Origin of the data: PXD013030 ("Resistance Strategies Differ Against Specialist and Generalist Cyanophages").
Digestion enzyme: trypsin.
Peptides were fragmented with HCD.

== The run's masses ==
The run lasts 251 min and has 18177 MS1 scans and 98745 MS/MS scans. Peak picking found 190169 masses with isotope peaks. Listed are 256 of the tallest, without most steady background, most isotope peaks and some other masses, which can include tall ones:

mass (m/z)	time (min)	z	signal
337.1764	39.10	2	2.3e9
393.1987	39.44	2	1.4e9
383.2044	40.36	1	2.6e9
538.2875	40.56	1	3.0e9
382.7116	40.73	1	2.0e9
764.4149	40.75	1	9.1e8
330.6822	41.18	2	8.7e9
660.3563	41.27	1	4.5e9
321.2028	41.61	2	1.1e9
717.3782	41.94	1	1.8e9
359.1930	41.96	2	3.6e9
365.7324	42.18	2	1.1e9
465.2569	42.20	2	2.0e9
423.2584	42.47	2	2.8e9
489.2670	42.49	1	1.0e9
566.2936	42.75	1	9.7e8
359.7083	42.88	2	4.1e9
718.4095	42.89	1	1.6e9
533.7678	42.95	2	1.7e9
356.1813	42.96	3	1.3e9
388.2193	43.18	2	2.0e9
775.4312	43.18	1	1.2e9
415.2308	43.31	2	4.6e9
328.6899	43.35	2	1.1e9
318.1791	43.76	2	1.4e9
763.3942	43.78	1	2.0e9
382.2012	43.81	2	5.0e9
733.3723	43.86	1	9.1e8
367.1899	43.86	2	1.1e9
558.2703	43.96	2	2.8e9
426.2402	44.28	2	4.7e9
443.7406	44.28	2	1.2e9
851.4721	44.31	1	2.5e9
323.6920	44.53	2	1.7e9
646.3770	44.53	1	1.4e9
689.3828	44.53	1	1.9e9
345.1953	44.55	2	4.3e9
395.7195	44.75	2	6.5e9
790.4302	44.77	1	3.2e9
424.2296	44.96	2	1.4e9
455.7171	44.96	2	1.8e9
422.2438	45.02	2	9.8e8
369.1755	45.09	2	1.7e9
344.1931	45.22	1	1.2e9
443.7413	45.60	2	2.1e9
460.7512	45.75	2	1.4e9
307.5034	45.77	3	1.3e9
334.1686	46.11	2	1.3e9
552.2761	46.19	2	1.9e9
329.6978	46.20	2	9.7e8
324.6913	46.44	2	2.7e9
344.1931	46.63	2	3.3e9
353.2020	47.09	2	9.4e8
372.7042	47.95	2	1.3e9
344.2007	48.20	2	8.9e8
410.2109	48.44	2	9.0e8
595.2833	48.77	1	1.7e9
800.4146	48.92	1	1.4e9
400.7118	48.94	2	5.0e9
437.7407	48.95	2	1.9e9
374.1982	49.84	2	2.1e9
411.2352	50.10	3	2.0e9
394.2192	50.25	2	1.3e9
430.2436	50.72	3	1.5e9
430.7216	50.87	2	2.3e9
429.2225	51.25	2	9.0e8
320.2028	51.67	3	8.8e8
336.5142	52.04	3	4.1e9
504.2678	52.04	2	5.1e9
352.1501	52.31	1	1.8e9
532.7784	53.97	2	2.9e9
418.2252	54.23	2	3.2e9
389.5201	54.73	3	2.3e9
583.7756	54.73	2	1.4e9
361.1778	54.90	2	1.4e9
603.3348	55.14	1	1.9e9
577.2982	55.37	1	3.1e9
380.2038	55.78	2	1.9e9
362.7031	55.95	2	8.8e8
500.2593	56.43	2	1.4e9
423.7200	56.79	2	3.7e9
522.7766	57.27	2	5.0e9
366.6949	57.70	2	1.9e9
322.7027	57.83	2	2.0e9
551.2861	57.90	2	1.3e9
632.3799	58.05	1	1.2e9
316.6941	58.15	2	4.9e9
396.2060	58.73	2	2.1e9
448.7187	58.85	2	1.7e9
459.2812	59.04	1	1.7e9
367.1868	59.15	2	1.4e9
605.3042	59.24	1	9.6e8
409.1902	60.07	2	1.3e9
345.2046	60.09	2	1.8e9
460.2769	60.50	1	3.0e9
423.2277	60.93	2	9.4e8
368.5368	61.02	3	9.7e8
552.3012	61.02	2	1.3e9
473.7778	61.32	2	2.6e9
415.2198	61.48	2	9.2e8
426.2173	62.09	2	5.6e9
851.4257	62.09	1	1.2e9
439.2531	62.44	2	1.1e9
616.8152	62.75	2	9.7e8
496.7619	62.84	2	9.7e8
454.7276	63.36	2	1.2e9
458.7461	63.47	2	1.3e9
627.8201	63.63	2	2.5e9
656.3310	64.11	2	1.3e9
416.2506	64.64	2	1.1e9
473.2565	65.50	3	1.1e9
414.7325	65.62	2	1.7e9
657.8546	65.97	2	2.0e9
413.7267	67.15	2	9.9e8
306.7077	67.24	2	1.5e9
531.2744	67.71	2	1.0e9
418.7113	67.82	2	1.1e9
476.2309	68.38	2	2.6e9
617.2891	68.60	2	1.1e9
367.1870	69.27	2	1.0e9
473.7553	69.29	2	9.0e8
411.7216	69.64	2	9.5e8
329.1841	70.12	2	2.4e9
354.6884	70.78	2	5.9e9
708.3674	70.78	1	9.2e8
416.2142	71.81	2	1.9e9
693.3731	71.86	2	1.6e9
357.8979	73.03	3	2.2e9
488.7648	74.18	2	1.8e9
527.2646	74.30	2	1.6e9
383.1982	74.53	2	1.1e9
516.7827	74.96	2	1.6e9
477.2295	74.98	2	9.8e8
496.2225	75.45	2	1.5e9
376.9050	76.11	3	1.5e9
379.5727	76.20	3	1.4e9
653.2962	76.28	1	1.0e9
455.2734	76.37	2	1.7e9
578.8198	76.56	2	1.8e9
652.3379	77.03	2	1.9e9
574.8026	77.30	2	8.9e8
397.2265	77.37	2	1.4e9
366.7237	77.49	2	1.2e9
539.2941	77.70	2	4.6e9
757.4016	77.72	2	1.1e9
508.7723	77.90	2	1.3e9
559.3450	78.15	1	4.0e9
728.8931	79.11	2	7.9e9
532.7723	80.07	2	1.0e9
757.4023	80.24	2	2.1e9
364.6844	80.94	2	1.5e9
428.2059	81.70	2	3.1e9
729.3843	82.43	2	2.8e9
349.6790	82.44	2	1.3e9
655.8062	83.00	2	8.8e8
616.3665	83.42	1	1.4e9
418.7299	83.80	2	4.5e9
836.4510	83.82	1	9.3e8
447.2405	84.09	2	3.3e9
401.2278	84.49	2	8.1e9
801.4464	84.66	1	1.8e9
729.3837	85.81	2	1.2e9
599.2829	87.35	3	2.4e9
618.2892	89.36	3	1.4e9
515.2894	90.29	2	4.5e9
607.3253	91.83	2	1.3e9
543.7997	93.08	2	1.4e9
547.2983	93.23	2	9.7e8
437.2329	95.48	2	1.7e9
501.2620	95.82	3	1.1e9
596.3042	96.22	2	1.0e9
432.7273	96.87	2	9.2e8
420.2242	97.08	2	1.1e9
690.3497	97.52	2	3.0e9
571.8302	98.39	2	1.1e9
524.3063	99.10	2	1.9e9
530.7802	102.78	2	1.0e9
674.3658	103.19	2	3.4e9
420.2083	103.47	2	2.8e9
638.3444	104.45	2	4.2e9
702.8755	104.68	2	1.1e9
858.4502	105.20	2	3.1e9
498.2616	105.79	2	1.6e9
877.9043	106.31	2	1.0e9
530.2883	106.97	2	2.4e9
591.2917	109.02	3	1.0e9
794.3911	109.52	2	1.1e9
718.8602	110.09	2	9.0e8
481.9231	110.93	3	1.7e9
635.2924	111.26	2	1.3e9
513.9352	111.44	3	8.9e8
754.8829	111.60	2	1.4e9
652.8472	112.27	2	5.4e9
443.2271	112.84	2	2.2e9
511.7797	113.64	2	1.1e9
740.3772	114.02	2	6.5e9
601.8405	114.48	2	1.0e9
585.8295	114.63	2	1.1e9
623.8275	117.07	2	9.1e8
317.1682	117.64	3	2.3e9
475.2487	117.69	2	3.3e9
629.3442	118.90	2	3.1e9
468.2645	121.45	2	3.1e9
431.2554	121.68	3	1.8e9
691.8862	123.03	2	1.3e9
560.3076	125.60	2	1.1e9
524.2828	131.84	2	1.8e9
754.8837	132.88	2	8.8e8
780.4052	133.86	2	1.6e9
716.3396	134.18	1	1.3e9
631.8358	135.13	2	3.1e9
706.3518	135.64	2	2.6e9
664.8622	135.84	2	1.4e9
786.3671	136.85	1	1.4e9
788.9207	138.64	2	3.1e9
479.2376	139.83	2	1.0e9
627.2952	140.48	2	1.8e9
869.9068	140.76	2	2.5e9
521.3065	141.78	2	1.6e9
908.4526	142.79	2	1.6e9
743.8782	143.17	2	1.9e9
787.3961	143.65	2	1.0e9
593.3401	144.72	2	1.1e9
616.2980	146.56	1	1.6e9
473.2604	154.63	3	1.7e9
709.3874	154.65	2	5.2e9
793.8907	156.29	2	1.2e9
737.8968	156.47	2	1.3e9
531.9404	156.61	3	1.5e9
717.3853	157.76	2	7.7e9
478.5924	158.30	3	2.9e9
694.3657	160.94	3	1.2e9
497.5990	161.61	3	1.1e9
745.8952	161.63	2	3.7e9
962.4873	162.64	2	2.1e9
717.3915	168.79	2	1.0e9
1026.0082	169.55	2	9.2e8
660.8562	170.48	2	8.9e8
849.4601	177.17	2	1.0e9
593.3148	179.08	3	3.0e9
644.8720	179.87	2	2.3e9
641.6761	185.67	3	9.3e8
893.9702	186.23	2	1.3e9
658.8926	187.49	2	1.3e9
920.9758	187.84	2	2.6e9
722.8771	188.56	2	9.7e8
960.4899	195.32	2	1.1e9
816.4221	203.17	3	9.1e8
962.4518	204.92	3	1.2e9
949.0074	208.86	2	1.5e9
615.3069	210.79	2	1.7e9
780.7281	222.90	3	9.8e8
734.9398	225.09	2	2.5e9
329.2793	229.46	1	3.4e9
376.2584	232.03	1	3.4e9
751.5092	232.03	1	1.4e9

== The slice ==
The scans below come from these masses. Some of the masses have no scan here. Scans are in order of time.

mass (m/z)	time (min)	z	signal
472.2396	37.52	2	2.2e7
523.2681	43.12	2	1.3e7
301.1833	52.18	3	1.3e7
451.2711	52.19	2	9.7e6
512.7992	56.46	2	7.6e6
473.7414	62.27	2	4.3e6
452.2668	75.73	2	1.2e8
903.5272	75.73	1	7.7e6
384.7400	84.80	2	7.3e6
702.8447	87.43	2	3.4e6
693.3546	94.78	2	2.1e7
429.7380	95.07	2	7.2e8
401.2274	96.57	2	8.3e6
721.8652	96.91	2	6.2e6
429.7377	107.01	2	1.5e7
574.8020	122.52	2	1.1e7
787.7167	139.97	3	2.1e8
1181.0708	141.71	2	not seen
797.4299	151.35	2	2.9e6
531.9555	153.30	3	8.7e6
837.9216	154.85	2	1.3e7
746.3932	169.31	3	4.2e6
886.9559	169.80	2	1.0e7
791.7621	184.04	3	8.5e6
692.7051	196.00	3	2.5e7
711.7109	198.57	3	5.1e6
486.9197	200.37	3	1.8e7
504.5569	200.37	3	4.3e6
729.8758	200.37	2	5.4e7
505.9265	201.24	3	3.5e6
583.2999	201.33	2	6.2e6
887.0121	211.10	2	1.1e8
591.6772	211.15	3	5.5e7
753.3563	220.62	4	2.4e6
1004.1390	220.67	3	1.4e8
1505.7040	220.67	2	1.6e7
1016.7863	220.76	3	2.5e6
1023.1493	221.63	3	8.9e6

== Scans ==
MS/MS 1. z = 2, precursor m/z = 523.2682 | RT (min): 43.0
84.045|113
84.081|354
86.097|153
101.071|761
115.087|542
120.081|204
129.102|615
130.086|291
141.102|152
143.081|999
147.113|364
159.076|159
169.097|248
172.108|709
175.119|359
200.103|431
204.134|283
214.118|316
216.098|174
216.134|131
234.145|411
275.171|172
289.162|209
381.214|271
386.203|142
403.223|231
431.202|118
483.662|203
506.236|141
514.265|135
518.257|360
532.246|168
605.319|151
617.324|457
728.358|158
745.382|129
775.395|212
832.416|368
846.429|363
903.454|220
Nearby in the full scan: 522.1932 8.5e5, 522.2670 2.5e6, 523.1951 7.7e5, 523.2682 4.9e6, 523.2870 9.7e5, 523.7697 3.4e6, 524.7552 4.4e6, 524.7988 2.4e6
Peptide call: no confident match

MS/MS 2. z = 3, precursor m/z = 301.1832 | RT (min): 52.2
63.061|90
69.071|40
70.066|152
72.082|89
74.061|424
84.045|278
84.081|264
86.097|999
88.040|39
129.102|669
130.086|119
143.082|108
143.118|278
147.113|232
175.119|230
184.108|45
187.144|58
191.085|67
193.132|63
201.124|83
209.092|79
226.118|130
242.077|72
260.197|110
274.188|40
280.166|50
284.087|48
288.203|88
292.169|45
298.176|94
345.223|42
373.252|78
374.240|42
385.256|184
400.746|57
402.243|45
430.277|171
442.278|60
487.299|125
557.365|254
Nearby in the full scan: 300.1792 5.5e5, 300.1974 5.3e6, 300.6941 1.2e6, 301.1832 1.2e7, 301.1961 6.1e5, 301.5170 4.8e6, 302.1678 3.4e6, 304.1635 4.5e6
Peptide call: TDKPSIIK
Certainty: 90%
Other possibilities: TDKPSLIK (prob. 5%)
I/L variants: identical fragment masses.
Interpreted peaks, taking the likeliest candidate: {"70.066": "imm P", "74.061": "y1^2", "84.081": "imm K-17", "86.097": "imm L/I", "88.040": "imm D", "129.102": "y1-18", "130.086": "y1-17", "147.113": "y1", "187.144": "y3^2", "260.197": "y2", "280.166": "internal PSI-18", "298.176": "internal PSI", "400.746": "y7^2", "557.365": "y5"}

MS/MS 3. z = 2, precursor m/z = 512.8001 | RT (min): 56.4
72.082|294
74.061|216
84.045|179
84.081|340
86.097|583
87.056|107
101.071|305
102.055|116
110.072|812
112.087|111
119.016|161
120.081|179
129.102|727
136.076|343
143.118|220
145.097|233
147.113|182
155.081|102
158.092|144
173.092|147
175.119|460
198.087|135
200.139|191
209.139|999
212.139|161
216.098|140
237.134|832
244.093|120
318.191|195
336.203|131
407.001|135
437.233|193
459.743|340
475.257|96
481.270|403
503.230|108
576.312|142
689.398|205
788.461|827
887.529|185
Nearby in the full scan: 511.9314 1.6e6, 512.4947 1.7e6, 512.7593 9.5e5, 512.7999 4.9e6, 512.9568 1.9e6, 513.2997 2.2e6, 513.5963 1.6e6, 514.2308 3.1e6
Peptide call: HVVITSVNR
Certainty: 99%
Interpreted peaks: {"72.082": "imm V", "74.061": "imm T", "86.097": "imm L/I", "87.056": "imm N", "110.072": "imm H", "112.087": "imm R-17", "158.092": "y1-17", "175.119": "y1", "209.139": "a2", "237.134": "b2", "318.191": "b3-18", "336.203": "b3", "475.257": "y4", "576.312": "y5", "689.398": "y6", "788.461": "y7", "887.529": "y8"}

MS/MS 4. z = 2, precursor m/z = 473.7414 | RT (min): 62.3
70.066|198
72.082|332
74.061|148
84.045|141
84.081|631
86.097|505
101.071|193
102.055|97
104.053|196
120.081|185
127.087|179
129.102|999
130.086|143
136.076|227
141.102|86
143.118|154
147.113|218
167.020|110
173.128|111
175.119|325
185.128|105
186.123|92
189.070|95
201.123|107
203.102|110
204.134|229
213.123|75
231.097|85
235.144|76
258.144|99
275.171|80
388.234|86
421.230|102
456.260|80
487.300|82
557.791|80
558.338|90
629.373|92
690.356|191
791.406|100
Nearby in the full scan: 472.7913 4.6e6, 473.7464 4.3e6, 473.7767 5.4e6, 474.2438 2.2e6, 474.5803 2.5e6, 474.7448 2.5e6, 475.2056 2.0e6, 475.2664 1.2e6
Peptide call: MGEAAVAAAR
Certainty: 99%
Interpreted peaks: {"72.082": "imm V", "84.045": "imm E-18", "102.055": "imm E", "104.053": "imm M", "175.119": "y1", "189.070": "b2", "388.234": "y4", "487.300": "y5", "558.338": "y6", "629.373": "y7"}

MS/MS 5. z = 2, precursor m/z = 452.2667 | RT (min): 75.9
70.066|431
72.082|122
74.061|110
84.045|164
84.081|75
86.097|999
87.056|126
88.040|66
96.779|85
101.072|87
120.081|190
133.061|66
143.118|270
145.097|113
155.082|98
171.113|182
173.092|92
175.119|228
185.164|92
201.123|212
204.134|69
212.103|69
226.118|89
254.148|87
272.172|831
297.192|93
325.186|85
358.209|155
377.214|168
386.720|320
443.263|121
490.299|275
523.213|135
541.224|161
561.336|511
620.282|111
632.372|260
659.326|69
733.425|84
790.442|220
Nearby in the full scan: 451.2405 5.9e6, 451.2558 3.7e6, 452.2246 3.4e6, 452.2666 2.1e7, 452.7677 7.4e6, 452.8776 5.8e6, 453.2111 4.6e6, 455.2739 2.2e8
Peptide call: LGTAALTTR
Certainty: 99%
Interpreted peaks: {"74.061": "imm T", "86.097": "imm L/I", "143.118": "a2", "145.097": "internal TA-28", "155.082": "internal TA-18", "171.113": "b2", "173.092": "internal TA", "175.119": "y1", "254.148": "b3-18", "325.186": "b4-18", "358.209": "y7-18^2", "377.214": "y3", "386.720": "y8-18^2", "443.263": "precursor-18^2", "490.299": "y4", "561.336": "y5", "632.372": "y6", "733.425": "y7", "790.442": "y8"}

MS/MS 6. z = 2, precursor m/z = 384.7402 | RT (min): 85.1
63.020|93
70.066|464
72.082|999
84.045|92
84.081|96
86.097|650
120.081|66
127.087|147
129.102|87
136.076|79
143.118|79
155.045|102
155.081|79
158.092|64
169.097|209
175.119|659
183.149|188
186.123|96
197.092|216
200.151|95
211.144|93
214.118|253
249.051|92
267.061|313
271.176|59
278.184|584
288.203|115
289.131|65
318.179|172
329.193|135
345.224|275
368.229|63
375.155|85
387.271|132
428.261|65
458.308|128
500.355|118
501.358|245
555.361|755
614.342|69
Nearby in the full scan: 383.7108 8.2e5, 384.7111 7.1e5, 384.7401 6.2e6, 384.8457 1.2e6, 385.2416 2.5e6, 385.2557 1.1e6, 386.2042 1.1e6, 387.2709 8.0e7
Peptide call: VNPIGLR
Certainty: 50%
Other possibilities: VNPIGIR (prob. 50%)
I/L variants: identical fragment masses.
Interpreted peaks, taking the likeliest candidate: {"70.066": "imm P", "72.082": "imm V", "86.097": "imm L/I", "158.092": "y1-17", "175.119": "y1", "183.149": "internal PI-28", "186.123": "a2", "197.092": "b2-17", "211.144": "internal PI", "214.118": "b2", "271.176": "y2-17", "278.184": "y5^2", "288.203": "y2", "345.224": "y3", "458.308": "y4", "555.361": "y5"}

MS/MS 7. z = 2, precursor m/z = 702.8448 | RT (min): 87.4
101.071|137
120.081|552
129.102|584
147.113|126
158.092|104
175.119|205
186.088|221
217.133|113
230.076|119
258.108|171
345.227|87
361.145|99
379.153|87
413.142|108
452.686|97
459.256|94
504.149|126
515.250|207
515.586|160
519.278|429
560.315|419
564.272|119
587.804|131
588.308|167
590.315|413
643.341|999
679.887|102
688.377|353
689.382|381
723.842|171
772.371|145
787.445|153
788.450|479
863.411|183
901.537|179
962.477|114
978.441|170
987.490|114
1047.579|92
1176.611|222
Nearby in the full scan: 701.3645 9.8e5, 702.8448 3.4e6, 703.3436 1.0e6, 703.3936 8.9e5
Peptide call: DNNC(cam)IVVAPSTSK
Certainty: 99%
Interpreted peaks: {"129.102": "y1-18", "147.113": "y1", "230.076": "b2", "504.149": "b4", "519.278": "y5", "588.308": "y11^2", "590.315": "y6", "689.382": "y7", "788.450": "y8", "901.537": "y9"}

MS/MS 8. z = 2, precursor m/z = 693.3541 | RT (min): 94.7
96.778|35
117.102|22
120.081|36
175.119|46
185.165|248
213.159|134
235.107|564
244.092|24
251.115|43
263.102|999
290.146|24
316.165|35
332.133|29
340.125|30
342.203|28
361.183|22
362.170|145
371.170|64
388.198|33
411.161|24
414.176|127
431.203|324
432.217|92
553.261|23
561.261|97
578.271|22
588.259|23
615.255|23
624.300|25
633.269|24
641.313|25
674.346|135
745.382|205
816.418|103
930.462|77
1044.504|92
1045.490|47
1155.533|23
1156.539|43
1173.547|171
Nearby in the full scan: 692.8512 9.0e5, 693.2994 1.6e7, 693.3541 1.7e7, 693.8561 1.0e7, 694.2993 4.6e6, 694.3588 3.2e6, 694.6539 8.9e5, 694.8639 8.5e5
Peptide call: LVENNAALEAADR
Certainty: 99%
Interpreted peaks: {"175.119": "y1", "185.165": "a2", "213.159": "b2", "290.146": "y2", "342.203": "b3", "361.183": "y3", "432.217": "y4", "553.261": "b5-17", "561.261": "y5", "578.271": "y11-18^2", "624.300": "b6-17", "674.346": "y6", "745.382": "y7", "816.418": "y8", "930.462": "y9", "1044.504": "y10", "1155.533": "y11-18", "1173.547": "y11"}

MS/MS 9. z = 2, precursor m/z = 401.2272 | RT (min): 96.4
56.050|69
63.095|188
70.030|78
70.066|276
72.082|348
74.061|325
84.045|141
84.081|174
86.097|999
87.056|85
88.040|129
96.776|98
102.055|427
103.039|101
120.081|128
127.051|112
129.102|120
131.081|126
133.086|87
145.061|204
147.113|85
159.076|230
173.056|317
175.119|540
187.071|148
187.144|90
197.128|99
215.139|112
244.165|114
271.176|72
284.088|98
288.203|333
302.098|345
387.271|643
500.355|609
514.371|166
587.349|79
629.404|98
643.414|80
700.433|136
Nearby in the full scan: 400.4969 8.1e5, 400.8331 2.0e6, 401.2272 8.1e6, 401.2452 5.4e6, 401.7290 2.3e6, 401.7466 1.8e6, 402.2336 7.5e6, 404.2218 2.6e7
Peptide call: DGEIVLR
Certainty: 98%
Interpreted peaks: {"72.082": "imm V", "84.045": "imm E-18", "86.097": "imm L/I", "88.040": "a1", "102.055": "imm E", "145.061": "a2", "159.076": "internal GE-28", "173.056": "b2", "175.119": "y1", "187.071": "internal GE", "271.176": "y2-17", "284.088": "b3-18", "288.203": "y2", "302.098": "b3", "387.271": "y3", "500.355": "y4", "629.404": "y5"}

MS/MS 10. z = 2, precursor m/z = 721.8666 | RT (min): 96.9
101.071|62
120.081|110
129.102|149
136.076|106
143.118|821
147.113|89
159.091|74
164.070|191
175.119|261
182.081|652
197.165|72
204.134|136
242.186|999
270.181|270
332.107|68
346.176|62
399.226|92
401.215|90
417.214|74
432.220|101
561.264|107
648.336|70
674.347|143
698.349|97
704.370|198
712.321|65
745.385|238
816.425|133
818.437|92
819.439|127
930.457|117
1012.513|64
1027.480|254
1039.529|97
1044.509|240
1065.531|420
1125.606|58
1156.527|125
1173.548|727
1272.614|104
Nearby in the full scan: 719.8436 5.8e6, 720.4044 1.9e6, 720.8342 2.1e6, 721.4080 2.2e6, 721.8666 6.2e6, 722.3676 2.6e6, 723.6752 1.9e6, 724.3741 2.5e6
Compared with scan 8, the neutral mass is about 57.02 Da heavier. The peaks in common include scan 8's y4, y5, y6, y7, y8, y9, y10 and y11. Moved by the same mass: that scan's b2 to 270.181, b3 to 399.226.
Peptide call: (cam)-LVENNAALEAADR
Certainty: 80%
Interpreted peaks: {"143.118": "a1", "175.119": "y1", "242.186": "a2", "270.181": "b2", "399.226": "b3", "432.220": "y4", "561.264": "y5", "674.347": "y6", "698.349": "b6", "745.385": "y7", "816.425": "y8", "930.457": "y9", "1027.480": "y10-17", "1044.509": "y10", "1065.531": "b10-17", "1156.527": "y11-17", "1173.548": "y11", "1272.614": "y12"}

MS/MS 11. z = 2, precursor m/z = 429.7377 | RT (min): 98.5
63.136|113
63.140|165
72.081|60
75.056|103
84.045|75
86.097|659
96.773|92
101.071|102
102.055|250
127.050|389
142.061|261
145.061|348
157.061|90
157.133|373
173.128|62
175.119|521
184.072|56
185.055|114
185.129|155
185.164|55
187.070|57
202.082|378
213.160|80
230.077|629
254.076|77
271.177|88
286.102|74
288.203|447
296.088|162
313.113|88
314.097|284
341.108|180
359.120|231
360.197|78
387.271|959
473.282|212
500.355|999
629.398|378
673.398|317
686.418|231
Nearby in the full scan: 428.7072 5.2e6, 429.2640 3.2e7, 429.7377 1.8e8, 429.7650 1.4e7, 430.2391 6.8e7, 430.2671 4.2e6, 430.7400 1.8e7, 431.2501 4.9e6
Compared with scan 9, the neutral mass is about 57.02 Da heavier. The peaks in common include scan 9's y1, y2, y3, y4 and y5. Moved by the same mass: that scan's b2 to 230.077, b3 to 359.120.
Peptide call: (cam)-DGEIVLR
Certainty: 75%
Other possibilities: D(cam)GEIVLR (prob. 15%)
Positional isomers that this scan does not fully resolve.
Interpreted peaks, taking the likeliest candidate: {"72.081": "imm V", "84.045": "imm E-18", "86.097": "imm L/I", "102.055": "imm E", "145.061": "a1", "175.119": "y1", "185.164": "internal IV-28", "187.070": "internal GE", "202.082": "a2", "213.160": "internal IV", "230.077": "b2", "271.177": "y2-17", "288.203": "y2", "341.108": "b3-18", "359.120": "b3", "387.271": "y3", "500.355": "y4", "629.398": "y5", "686.418": "y6"}

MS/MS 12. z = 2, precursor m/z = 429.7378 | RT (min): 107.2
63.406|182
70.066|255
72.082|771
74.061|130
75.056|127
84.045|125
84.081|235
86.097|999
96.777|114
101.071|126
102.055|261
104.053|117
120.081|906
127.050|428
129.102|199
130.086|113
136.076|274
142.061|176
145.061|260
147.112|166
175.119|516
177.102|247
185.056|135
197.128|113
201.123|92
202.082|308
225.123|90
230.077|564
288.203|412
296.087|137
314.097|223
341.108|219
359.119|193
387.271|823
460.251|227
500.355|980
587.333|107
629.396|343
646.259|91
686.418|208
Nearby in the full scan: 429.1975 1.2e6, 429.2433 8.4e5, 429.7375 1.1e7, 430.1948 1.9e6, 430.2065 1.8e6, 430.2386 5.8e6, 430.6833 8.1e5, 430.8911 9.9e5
Compared with scan 9, the neutral mass is about 57.02 Da heavier. Shared peaks include scan 9's y1, y2, y3, y4 and y5. Shifted by that mass: scan 9's b2 to 230.077, b3 to 359.119.
Peptide call: (cam)-DGEIVLR
Certainty: 70%
Other possibilities: D(cam)GEIVLR (prob. 20%)
Positional isomers that this scan does not fully resolve.
Interpreted peaks, taking the likeliest candidate: {"72.082": "imm V", "84.045": "imm E-18", "86.097": "imm L/I", "102.055": "imm E", "145.061": "a1", "175.119": "y1", "202.082": "a2", "230.077": "b2", "288.203": "y2", "341.108": "b3-18", "359.119": "b3", "387.271": "y3", "500.355": "y4", "629.396": "y5", "686.418": "y6"}

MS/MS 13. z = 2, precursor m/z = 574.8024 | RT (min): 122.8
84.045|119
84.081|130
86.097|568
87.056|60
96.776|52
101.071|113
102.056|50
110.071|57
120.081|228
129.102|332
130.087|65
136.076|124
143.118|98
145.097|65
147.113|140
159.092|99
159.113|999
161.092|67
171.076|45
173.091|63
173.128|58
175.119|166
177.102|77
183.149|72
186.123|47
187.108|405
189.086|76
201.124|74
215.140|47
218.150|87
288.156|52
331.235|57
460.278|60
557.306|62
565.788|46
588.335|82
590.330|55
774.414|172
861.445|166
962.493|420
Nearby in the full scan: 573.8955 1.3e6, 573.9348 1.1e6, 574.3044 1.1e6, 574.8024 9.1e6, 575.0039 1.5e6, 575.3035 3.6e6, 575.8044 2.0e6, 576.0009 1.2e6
Peptide call: SVTSWQEIAK
Certainty: 99%
Interpreted peaks: {"84.045": "imm E-18", "84.081": "imm K-17", "86.097": "imm L/I", "101.071": "imm Q", "102.056": "imm E", "129.102": "y1-18", "130.087": "y1-17", "147.113": "y1", "159.092": "imm W", "159.113": "a2", "161.092": "internal TS-28", "171.076": "internal TS-18", "187.108": "b2", "189.086": "internal TS", "201.124": "y2-17", "218.150": "y2", "288.156": "b3", "331.235": "y3", "460.278": "y4", "588.335": "y5", "774.414": "y6", "861.445": "y7", "962.493": "y8"}

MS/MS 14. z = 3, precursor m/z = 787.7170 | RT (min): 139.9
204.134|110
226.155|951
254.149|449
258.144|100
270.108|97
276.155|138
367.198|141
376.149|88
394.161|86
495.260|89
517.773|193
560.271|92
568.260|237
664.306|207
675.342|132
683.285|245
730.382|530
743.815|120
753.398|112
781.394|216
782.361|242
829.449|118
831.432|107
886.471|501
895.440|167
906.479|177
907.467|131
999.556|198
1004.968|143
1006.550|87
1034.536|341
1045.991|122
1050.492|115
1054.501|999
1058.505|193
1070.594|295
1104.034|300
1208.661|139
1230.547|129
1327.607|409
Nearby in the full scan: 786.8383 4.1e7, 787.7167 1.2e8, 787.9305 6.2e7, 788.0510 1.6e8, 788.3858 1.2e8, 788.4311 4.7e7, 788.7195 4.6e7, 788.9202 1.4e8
Peptide call: (cam)-PVVDRPANQPGDYLVDYEEK
Certainty: 70%
Interpreted peaks: {"226.155": "a2", "254.149": "b2", "258.144": "y2-18", "270.108": "internal PGD", "276.155": "y2", "517.773": "b9^2", "568.260": "y4", "664.306": "y11^2", "683.285": "y5", "781.394": "b14-18^2", "782.361": "y6", "895.440": "y7", "906.479": "b8", "1004.968": "y17^2", "1034.536": "b9", "1045.991": "y18-17^2", "1054.501": "y18^2", "1058.505": "y8", "1104.034": "y19^2", "1230.547": "y10", "1327.607": "y11"}

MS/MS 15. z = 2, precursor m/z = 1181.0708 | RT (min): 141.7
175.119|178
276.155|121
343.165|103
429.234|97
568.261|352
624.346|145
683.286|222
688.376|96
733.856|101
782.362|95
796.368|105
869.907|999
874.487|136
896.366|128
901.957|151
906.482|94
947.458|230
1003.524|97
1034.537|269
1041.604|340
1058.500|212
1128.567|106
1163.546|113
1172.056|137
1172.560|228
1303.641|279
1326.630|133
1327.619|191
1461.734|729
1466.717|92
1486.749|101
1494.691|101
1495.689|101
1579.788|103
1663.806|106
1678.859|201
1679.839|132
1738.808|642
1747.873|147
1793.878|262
Peptide call: (cam)-PVVDRPANQPGDYLVDYEEK
Certainty: 55%
Other possibilities: PVVD(cam)RPANQPGDYLVDYEEK (prob. 10%)
Positional isomers that this scan does not fully resolve.
Interpreted peaks, taking the likeliest candidate: {"276.155": "y2", "568.261": "y4", "624.346": "b5", "683.286": "y5", "733.856": "b13^2", "782.362": "y6", "906.482": "b8", "947.458": "y16^2", "1034.537": "b9", "1058.500": "y8", "1172.056": "precursor-18^2", "1172.560": "precursor-17^2", "1303.641": "b12", "1327.619": "y11", "1466.717": "b13", "1579.788": "b14", "1678.859": "b15", "1793.878": "b16"}

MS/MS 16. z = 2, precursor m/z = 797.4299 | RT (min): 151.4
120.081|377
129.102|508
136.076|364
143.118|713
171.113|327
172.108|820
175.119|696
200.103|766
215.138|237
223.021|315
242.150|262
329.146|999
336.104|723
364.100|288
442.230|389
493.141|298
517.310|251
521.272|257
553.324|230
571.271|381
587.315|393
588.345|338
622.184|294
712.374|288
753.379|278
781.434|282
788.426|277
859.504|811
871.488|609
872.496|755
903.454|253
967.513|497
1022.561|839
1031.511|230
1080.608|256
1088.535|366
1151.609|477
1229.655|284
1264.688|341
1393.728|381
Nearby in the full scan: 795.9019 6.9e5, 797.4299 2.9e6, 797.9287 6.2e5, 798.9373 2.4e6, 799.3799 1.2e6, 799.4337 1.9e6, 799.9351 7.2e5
Peptide call: AVQSQLWEVAIH(cam)R
Certainty: 70%
Interpreted peaks: {"143.118": "a2", "171.113": "b2", "175.119": "y1", "553.324": "y4", "712.374": "y11^2", "781.434": "y6", "788.426": "precursor-18^2", "967.513": "y7", "1080.608": "y8"}

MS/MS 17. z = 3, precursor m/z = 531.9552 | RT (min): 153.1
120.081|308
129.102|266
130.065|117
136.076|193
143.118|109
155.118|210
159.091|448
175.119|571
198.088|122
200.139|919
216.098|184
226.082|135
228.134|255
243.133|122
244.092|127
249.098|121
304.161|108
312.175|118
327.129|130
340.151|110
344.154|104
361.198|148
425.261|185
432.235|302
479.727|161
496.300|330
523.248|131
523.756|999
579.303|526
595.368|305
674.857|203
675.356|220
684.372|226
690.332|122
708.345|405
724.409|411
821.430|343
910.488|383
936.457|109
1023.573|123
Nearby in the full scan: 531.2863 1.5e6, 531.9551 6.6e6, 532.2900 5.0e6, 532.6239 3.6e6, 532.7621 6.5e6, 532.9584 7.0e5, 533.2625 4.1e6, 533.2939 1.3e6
Peptide call: (cam)-AVQSQLWEVAIHR
Certainty: 65%
Interpreted peaks: {"159.091": "imm W", "175.119": "y1", "198.088": "internal QS-18", "200.139": "a2", "216.098": "internal QS", "228.134": "b2", "312.175": "y2", "344.154": "internal QSQ", "425.261": "y3", "496.300": "y4", "595.368": "y5", "674.857": "y11-18^2", "675.356": "y11-17^2", "684.372": "b6", "724.409": "y6", "910.488": "y7", "1023.573": "y8"}

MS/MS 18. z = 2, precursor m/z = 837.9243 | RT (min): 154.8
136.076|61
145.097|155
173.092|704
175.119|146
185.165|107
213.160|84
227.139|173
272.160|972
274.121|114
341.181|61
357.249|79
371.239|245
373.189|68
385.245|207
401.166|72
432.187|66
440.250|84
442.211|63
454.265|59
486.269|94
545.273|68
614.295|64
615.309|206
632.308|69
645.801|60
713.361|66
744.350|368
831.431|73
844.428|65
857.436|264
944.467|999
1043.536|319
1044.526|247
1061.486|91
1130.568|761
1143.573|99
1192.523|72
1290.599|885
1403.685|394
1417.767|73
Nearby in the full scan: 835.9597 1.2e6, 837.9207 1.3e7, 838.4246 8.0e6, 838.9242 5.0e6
Peptide call: TAVLC(cam)SVSLEEDVPR
Certainty: 99%
Interpreted peaks: {"145.097": "a2", "173.092": "b2", "175.119": "y1", "185.165": "internal VL-28", "213.160": "internal VL", "272.160": "b3", "274.121": "internal LC(cam)", "357.249": "a4", "371.239": "y3", "373.189": "internal VLC(cam)", "385.245": "b4", "486.269": "y4", "545.273": "b5", "614.295": "b6-18", "615.309": "y5", "632.308": "b6", "645.801": "y11^2", "713.361": "b7-18", "744.350": "y6", "857.436": "y7", "944.467": "y8", "1043.536": "y9", "1130.568": "y10", "1290.599": "y11"}

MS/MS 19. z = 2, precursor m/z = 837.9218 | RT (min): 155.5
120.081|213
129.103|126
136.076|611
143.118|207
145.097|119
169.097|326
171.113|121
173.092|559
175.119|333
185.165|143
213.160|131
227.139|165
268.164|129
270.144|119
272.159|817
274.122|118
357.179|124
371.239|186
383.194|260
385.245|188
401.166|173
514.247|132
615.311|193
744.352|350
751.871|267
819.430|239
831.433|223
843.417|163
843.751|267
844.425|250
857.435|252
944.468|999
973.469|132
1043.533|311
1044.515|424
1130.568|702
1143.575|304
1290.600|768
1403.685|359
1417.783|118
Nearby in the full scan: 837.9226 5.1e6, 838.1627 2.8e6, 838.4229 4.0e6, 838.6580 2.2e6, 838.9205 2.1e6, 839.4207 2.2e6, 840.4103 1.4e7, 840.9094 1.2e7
Same precursor as scan 18. Recurring here: scan 18's y3, y5, y6, y7, y8, y9, y10 and y11.
Peptide call: TAVLC(cam)SVSLEEDVPR
Certainty: 99%
Interpreted peaks: {"143.118": "internal AV-28", "145.097": "a2", "171.113": "internal AV", "173.092": "b2", "175.119": "y1", "185.165": "internal VL-28", "213.160": "internal VL", "272.159": "b3", "274.122": "internal LC(cam)", "371.239": "y3", "385.245": "b4", "615.311": "y5", "744.352": "y6", "857.435": "y7", "944.468": "y8", "1043.533": "y9", "1130.568": "y10", "1290.600": "y11"}

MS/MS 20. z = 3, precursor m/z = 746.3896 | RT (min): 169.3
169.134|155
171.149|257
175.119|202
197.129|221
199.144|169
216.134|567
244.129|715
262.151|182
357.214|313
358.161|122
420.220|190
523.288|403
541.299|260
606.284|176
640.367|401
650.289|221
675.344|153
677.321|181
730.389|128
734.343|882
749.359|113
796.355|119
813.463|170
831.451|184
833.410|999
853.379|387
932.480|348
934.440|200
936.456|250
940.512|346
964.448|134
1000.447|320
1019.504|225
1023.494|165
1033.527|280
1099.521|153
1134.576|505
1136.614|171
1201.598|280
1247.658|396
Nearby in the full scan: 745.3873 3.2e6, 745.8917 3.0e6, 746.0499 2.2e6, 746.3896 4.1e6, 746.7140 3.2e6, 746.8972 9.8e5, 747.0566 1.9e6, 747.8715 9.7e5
Peptide call: VVELSQEHLPGIGGAVWSDSR with an M+1 precursor
Certainty: 85%
Interpreted peaks: {"171.149": "a2", "175.119": "y1", "199.144": "b2", "262.151": "y2", "650.289": "y5", "749.359": "y6", "934.440": "y9", "1019.504": "y19^2", "1201.598": "y12"}

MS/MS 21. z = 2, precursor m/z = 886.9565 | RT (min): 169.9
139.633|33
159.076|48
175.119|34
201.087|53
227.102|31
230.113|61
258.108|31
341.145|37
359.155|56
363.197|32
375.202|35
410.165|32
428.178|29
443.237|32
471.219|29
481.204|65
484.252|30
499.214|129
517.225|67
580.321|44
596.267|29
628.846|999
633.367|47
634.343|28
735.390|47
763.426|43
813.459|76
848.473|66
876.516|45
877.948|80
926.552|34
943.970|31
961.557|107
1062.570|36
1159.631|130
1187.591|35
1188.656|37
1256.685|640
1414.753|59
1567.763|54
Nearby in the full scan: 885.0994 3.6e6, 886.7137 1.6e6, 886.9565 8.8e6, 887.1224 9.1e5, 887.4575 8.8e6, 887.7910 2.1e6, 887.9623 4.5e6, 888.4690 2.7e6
Peptide call: SAAEGTPPGELSSLLTSR
Certainty: 99%
Interpreted peaks: {"159.076": "b2", "175.119": "y1", "201.087": "internal AE", "230.113": "b3", "258.108": "internal AEG", "341.145": "b4-18", "359.155": "b4", "363.197": "y3", "499.214": "b6-18", "517.225": "b6", "580.321": "y11^2", "596.267": "b7-18", "628.846": "y12^2", "763.426": "y7", "876.516": "y8", "877.948": "precursor-18^2", "1062.570": "y10", "1159.631": "y11", "1256.685": "y12", "1414.753": "y14"}

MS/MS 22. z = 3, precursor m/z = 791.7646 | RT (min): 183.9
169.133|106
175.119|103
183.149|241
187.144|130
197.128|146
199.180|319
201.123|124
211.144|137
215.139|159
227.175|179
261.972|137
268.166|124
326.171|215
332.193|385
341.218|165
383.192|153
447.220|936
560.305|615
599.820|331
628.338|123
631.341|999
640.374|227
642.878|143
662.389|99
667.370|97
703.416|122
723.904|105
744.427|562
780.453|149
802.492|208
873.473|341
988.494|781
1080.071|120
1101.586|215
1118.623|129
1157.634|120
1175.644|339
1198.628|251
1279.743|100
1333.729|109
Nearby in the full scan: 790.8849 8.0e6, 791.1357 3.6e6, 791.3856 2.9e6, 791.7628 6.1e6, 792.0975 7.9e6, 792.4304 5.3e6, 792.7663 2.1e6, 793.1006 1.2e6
Peptide call: LTEDQNIIITGLTSEKVEELK
Certainty: 90%
Interpreted peaks: {"187.144": "a2", "197.128": "b2-18", "215.139": "b2", "326.171": "b3-18", "667.370": "y12^2", "723.904": "y13^2", "780.453": "y14^2", "1080.071": "y19^2", "1157.634": "y10-18", "1175.644": "y10", "1198.628": "b11", "1333.729": "y12"}

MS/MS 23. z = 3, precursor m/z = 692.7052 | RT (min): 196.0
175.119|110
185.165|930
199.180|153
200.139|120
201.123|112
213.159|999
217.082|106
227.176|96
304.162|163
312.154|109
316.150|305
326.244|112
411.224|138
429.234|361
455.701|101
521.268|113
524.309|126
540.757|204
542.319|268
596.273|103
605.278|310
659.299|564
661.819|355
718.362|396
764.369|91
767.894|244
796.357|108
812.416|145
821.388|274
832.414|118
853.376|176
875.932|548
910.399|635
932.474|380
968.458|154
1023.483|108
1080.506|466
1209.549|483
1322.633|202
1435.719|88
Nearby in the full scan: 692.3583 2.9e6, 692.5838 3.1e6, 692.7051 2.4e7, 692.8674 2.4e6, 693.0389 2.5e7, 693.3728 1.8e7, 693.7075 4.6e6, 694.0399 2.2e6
Peptide call: VLISEVLIEGIGGHPEEER
Certainty: 99%
Interpreted peaks: {"175.119": "y1", "185.165": "a2", "199.180": "internal LI-28", "201.123": "internal IS", "213.159": "b2", "217.082": "internal SE", "227.176": "internal LI", "304.162": "y2", "316.150": "internal SEV", "326.244": "b3", "429.234": "internal ISEV", "455.701": "y8^2", "524.309": "b5-18", "540.757": "y10^2", "542.319": "b5", "596.273": "y11-18^2", "605.278": "y11^2", "659.299": "y5", "661.819": "y12^2", "718.362": "y13^2", "767.894": "y14^2", "796.357": "y6", "832.414": "y15^2", "853.376": "y7", "875.932": "y16^2", "910.399": "y8", "932.474": "y17^2", "1023.483": "y9", "1080.506": "y10", "1209.549": "y11", "1322.633": "y12", "1435.719": "y13"}

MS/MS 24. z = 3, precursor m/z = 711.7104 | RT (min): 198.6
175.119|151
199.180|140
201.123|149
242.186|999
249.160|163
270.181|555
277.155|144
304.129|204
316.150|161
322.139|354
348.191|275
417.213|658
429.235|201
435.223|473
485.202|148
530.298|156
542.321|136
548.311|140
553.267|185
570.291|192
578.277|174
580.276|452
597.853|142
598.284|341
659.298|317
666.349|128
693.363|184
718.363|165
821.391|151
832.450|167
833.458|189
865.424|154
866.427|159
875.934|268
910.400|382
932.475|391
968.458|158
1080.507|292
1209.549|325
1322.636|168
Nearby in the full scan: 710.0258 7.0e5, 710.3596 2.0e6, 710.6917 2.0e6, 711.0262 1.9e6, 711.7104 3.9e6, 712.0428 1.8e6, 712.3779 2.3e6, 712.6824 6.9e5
Compared with scan 23, the neutral mass is about 57.02 Da heavier. Recurring here: that scan's y5, y8, y10, y11, y12, y13^2, y16^2 and y17^2. Moved by the same mass: that scan's b2 to 270.181.
Peptide call: (cam)-VLISEVLIEGIGGHPEEER
Certainty: 50%
Interpreted peaks: {"175.119": "y1", "242.186": "a2", "270.181": "b2", "316.150": "internal SEV", "429.235": "internal ISEV", "659.298": "y5", "718.363": "y13^2", "875.934": "y16^2", "910.400": "y8", "932.475": "y17^2", "1080.507": "y10", "1209.549": "y11", "1322.636": "y12"}

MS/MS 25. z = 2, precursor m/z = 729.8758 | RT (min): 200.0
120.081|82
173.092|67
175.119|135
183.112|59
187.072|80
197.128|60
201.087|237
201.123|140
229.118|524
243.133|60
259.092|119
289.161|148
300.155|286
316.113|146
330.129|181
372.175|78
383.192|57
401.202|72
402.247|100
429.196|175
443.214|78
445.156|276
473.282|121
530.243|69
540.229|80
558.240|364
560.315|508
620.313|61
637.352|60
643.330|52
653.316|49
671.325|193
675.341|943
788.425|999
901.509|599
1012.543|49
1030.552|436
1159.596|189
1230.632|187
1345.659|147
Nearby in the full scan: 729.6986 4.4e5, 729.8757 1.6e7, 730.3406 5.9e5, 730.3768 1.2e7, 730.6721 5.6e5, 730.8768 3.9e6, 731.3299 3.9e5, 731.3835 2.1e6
Peptide call: IDAEELLDSAINR
Certainty: 99%
Interpreted peaks: {"173.092": "internal AE-28", "175.119": "y1", "187.072": "internal DA", "201.087": "internal AE", "201.123": "a2", "229.118": "b2", "243.133": "internal EL", "259.092": "internal EE", "289.161": "y2", "300.155": "b3", "316.113": "internal DAE", "330.129": "internal AEE", "372.175": "internal EEL", "401.202": "a4", "402.247": "y3", "429.196": "b4", "443.214": "internal AEEL", "445.156": "internal DAEE", "473.282": "y4", "530.243": "a5", "540.229": "b5-18", "558.240": "b5", "560.315": "y5", "643.330": "a6", "653.316": "b6-18", "671.325": "b6", "675.341": "y6", "788.425": "y7", "901.509": "y8", "1012.543": "y9-18", "1030.552": "y9", "1159.596": "y10", "1230.632": "y11", "1345.659": "y12"}

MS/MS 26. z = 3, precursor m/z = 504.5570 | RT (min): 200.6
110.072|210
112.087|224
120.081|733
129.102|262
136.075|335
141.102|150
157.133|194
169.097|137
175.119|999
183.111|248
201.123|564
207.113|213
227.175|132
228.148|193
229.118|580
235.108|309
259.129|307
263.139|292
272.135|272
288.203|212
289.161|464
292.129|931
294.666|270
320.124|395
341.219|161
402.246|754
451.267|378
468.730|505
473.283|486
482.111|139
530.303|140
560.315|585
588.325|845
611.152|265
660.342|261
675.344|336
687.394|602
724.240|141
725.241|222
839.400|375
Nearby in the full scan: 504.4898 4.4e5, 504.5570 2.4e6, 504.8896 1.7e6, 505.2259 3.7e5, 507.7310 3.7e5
Relative to scan 25, the neutral mass is about 52.91 Da heavier. The peaks in common include that scan's b2, y1, y2, y3, y4, y5 and y6. Shifted by that mass: that scan's b4 to 482.111, b5 to 611.152, b6 to 724.240.
Peptide call: IDAEELLDSAINR with an iron(III) ion in place of three protons (+52.911 Da) (unlocalised)
Certainty: 90%
Interpreted peaks: {"112.087": "imm R-17", "175.119": "y1", "201.123": "a2", "227.175": "internal LL", "229.118": "b2", "272.135": "y2-17", "289.161": "y2", "402.246": "y3", "473.283": "y4", "482.111": "b4", "560.315": "y5", "611.152": "b5", "675.344": "y6", "724.240": "b6"}

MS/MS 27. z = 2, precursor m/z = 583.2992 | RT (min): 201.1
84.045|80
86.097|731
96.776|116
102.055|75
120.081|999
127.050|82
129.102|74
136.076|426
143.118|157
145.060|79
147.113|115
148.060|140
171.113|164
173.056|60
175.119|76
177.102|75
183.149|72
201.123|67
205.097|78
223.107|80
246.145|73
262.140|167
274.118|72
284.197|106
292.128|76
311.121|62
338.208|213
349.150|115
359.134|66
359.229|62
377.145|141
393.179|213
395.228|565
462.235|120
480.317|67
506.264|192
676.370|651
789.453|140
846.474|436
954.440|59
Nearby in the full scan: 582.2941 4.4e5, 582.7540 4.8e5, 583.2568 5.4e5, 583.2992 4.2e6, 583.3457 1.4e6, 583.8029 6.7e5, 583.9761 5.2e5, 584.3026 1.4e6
Peptide call: N(deam)GFGIGILMDK
Certainty: 98%
Interpreted peaks: {"86.097": "imm L/I", "120.081": "imm F", "129.102": "y1-18", "143.118": "internal GI-28", "145.060": "a2", "147.113": "y1", "171.113": "internal GI", "173.056": "b2", "177.102": "internal GF-28", "205.097": "internal GF", "262.140": "y2", "284.197": "internal IGI", "292.128": "a3", "349.150": "a4", "359.134": "b4-18", "377.145": "b4", "393.179": "y3", "395.228": "y7^2", "506.264": "y4", "676.370": "y6", "789.453": "y7", "846.474": "y8"}

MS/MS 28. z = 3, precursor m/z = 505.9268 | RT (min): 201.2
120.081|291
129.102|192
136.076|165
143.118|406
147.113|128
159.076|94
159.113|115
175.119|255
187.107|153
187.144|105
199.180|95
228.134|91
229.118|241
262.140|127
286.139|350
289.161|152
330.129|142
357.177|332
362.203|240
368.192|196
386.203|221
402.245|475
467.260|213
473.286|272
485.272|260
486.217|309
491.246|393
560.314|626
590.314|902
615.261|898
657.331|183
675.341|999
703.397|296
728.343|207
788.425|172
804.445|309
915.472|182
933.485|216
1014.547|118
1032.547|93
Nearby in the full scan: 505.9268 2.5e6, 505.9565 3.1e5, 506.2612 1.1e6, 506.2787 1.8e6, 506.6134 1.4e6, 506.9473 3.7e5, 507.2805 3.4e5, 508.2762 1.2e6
Compared with scan 25, the neutral mass is about 57.02 Da heavier. Shared peaks include scan 25's y1, y2, y3, y4, y5, y6 and y7. Shifted by that mass: that scan's b2 to 286.139, b3 to 357.177, b4 to 486.217, b5 to 615.261, b6 to 728.343.
Peptide call: (cam)-IDAEELLDSAINR
Certainty: 70%
Interpreted peaks: {"143.118": "a1", "159.076": "internal SA", "175.119": "y1", "228.134": "internal IN", "229.118": "internal LD", "286.139": "b2", "289.161": "y2", "330.129": "internal AEE", "357.177": "b3", "386.203": "y7-17^2", "402.245": "y3", "473.286": "y4", "486.217": "b4", "560.314": "y5", "615.261": "b5", "657.331": "y6-18", "675.341": "y6", "728.343": "b6", "788.425": "y7"}

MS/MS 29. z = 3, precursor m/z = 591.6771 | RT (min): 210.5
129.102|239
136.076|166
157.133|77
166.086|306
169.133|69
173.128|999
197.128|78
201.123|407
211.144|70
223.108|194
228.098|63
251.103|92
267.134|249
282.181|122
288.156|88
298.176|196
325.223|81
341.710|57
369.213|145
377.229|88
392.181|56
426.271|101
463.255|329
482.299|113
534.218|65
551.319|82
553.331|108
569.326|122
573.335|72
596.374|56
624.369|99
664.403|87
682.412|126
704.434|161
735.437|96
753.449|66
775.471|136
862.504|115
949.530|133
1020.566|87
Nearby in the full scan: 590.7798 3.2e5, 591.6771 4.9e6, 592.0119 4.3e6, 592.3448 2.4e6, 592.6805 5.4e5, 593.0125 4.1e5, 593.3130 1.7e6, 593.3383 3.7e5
Peptide call: TVSPLALAASSAIKPVTF
Certainty: 99%
Interpreted peaks: {"166.086": "y1", "169.133": "internal PV-28", "173.128": "a2", "197.128": "internal PV", "201.123": "b2", "211.144": "internal PL", "267.134": "y2", "282.181": "internal PLA", "288.156": "b3", "298.176": "internal SPL", "325.223": "internal KPV", "369.213": "internal SPLA", "426.271": "internal KPVT", "463.255": "y4", "551.319": "b6-18", "569.326": "b6", "573.335": "y5-18", "664.403": "b7-18", "682.412": "b7", "704.434": "y6", "735.437": "b8-18", "753.449": "b8", "775.471": "y7", "862.504": "y8", "949.530": "y9", "1020.566": "y10"}

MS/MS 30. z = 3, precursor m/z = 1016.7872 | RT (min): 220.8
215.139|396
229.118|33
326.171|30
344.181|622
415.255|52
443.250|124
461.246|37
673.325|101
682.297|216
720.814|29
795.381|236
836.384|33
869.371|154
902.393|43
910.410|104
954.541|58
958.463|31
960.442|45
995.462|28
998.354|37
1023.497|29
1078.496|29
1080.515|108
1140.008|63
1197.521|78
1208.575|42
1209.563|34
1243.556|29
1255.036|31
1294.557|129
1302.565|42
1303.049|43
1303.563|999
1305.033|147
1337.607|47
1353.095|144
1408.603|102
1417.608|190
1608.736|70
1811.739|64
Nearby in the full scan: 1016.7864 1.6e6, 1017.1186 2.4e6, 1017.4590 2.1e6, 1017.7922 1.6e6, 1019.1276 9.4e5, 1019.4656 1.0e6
Peptide call: TIEVPDDQYILDAAEEQGIDLPYSC(cam)R with a calcium ion in place of two protons (+37.947 Da); the site is not settled
Certainty: 90%
Interpreted peaks: {"215.139": "b2", "229.118": "internal EV", "326.171": "b3-18", "344.181": "b3", "415.255": "a4", "443.250": "b4", "682.297": "y5", "795.381": "y6", "902.393": "y23^3", "910.410": "y7", "1023.497": "y8", "1080.515": "y9", "1140.008": "y19^2", "1197.521": "y20^2", "1208.575": "y10", "1255.036": "y21^2", "1294.557": "y22-18^2", "1303.563": "y22^2", "1337.607": "y11", "1353.095": "y23^2", "1408.603": "y24-18^2", "1417.608": "y24^2", "1608.736": "y14"}

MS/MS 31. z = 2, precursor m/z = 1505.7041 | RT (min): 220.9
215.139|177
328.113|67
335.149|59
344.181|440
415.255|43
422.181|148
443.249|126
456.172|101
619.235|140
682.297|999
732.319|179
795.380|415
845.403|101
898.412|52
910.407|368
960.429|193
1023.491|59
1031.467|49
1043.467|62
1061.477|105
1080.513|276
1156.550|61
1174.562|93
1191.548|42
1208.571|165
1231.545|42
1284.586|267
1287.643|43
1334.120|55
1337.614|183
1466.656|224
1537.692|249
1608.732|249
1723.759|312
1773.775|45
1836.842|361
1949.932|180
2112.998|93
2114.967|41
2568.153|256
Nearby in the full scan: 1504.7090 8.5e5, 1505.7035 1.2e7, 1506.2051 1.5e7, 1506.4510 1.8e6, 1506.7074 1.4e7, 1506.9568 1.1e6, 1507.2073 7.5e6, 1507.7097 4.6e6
Relative to scan 30, this peptide measures about 37.95 Da lighter. Shared peaks include scan 30's y5, y6, y7, y8, y9, y10, y11 and y14. Shifted by that mass, divided by the ion's charge: that scan's y22^2 to 1284.586, y23^2 to 1334.120.
Peptide call: TIEVPDDQYILDAAEEQGIDLPYSC(cam)R
Certainty: 99%
Interpreted peaks: {"215.139": "b2", "328.113": "internal PDD", "335.149": "y2", "344.181": "b3", "415.255": "a4", "422.181": "y3", "443.249": "b4", "456.172": "internal PDDQ", "619.235": "internal PDDQY", "682.297": "y5", "732.319": "internal PDDQYI", "795.380": "y6", "898.412": "b8", "910.407": "y7", "1023.491": "y8", "1043.467": "b9-18", "1061.477": "b9", "1080.513": "y9", "1156.550": "b10-18", "1174.562": "b10", "1191.548": "y10-17", "1208.571": "y10", "1284.586": "y22^2", "1287.643": "b11", "1334.120": "y23^2", "1337.614": "y11", "1466.656": "y12", "1537.692": "y13", "1608.732": "y14", "1723.759": "y15", "1836.842": "y16", "1949.932": "y17", "2112.998": "y18", "2568.153": "y22"}

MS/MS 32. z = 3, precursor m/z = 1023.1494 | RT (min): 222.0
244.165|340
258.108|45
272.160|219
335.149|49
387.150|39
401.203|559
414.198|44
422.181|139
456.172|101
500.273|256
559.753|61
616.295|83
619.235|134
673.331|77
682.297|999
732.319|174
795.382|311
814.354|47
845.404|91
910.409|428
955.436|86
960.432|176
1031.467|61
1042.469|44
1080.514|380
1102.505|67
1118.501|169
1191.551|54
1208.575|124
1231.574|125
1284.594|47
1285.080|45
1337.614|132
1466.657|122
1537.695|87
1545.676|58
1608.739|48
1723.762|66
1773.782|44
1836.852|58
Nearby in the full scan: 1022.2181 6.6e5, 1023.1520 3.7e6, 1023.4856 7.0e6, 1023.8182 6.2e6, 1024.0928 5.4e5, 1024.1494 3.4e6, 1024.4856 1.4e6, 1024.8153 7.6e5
Relative to scan 31, this peptide measures about 57.03 Da heavier. Recurring here: scan 31's y9, y10, y11, y12, y13, y14, y15 and y16. Shifted by that mass: scan 31's b3 to 401.203, b4 to 500.273, b8 to 955.436, b9 to 1118.501, b10 to 1231.574.
Peptide call: (cam)-TIEVPDDQYILDAAEEQGIDLPYSC(cam)R
Certainty: 65%
Interpreted peaks: {"244.165": "a2", "258.108": "internal EQ", "272.160": "b2", "335.149": "y2", "387.150": "internal EEQ", "401.203": "b3", "414.198": "internal QGID", "422.181": "y3", "456.172": "internal PDDQ", "500.273": "b4", "619.235": "internal PDDQY", "682.297": "y5", "732.319": "internal PDDQYI", "795.382": "y6", "910.409": "y7", "955.436": "b8", "1080.514": "y9", "1118.501": "b9", "1191.551": "y10-17", "1208.575": "y10", "1231.574": "b10", "1337.614": "y11", "1466.657": "y12", "1537.695": "y13", "1608.739": "y14", "1723.762": "y15", "1836.852": "y16"}

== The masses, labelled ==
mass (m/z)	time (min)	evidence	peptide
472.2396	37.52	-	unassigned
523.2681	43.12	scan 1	unassigned
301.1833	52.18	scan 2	TDKPSIIK
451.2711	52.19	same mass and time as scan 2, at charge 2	TDKPSIIK
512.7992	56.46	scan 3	HVVITSVNR
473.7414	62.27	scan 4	MGEAAVAAAR
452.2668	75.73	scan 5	LGTAALTTR
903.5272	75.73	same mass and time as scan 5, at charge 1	LGTAALTTR
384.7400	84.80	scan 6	VNPIGLR (I or L uncertain)
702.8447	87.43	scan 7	DNNC(cam)IVVAPSTSK
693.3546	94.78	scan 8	LVENNAALEAADR
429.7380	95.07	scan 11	(cam)-DGEIVLR (site uncertain)
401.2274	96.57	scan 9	DGEIVLR
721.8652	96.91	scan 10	(cam)-LVENNAALEAADR (uncertain)
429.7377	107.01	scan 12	(cam)-DGEIVLR (site uncertain)
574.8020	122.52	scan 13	SVTSWQEIAK
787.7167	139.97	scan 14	(cam)-PVVDRPANQPGDYLVDYEEK (uncertain)
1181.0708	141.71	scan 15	(cam)-PVVDRPANQPGDYLVDYEEK (uncertain)
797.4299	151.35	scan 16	AVQSQLWEVAIH(cam)R (uncertain)
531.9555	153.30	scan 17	(cam)-AVQSQLWEVAIHR (uncertain)
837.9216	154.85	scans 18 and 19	TAVLC(cam)SVSLEEDVPR
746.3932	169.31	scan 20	VVELSQEHLPGIGGAVWSDSR with an M+1 precursor
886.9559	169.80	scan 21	SAAEGTPPGELSSLLTSR
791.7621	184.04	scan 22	LTEDQNIIITGLTSEKVEELK
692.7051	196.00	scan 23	VLISEVLIEGIGGHPEEER
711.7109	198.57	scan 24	(cam)-VLISEVLIEGIGGHPEEER (uncertain)
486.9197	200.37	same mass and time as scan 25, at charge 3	IDAEELLDSAINR
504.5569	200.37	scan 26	IDAEELLDSAINR and an iron(III) ion in place of three protons (+52.911 Da), position not fixed by the fragments
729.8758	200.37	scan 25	IDAEELLDSAINR
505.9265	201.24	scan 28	(cam)-IDAEELLDSAINR (uncertain)
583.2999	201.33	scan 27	N(deam)GFGIGILMDK
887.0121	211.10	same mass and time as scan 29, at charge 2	TVSPLALAASSAIKPVTF
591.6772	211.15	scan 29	TVSPLALAASSAIKPVTF
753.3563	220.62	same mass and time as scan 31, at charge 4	TIEVPDDQYILDAAEEQGIDLPYSC(cam)R
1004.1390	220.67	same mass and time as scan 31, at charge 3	TIEVPDDQYILDAAEEQGIDLPYSC(cam)R
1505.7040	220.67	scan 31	TIEVPDDQYILDAAEEQGIDLPYSC(cam)R
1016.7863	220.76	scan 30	TIEVPDDQYILDAAEEQGIDLPYSC(cam)R and a calcium ion in place of two protons (+37.947 Da), position not fixed by the fragments
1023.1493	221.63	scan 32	(cam)-TIEVPDDQYILDAAEEQGIDLPYSC(cam)R (uncertain)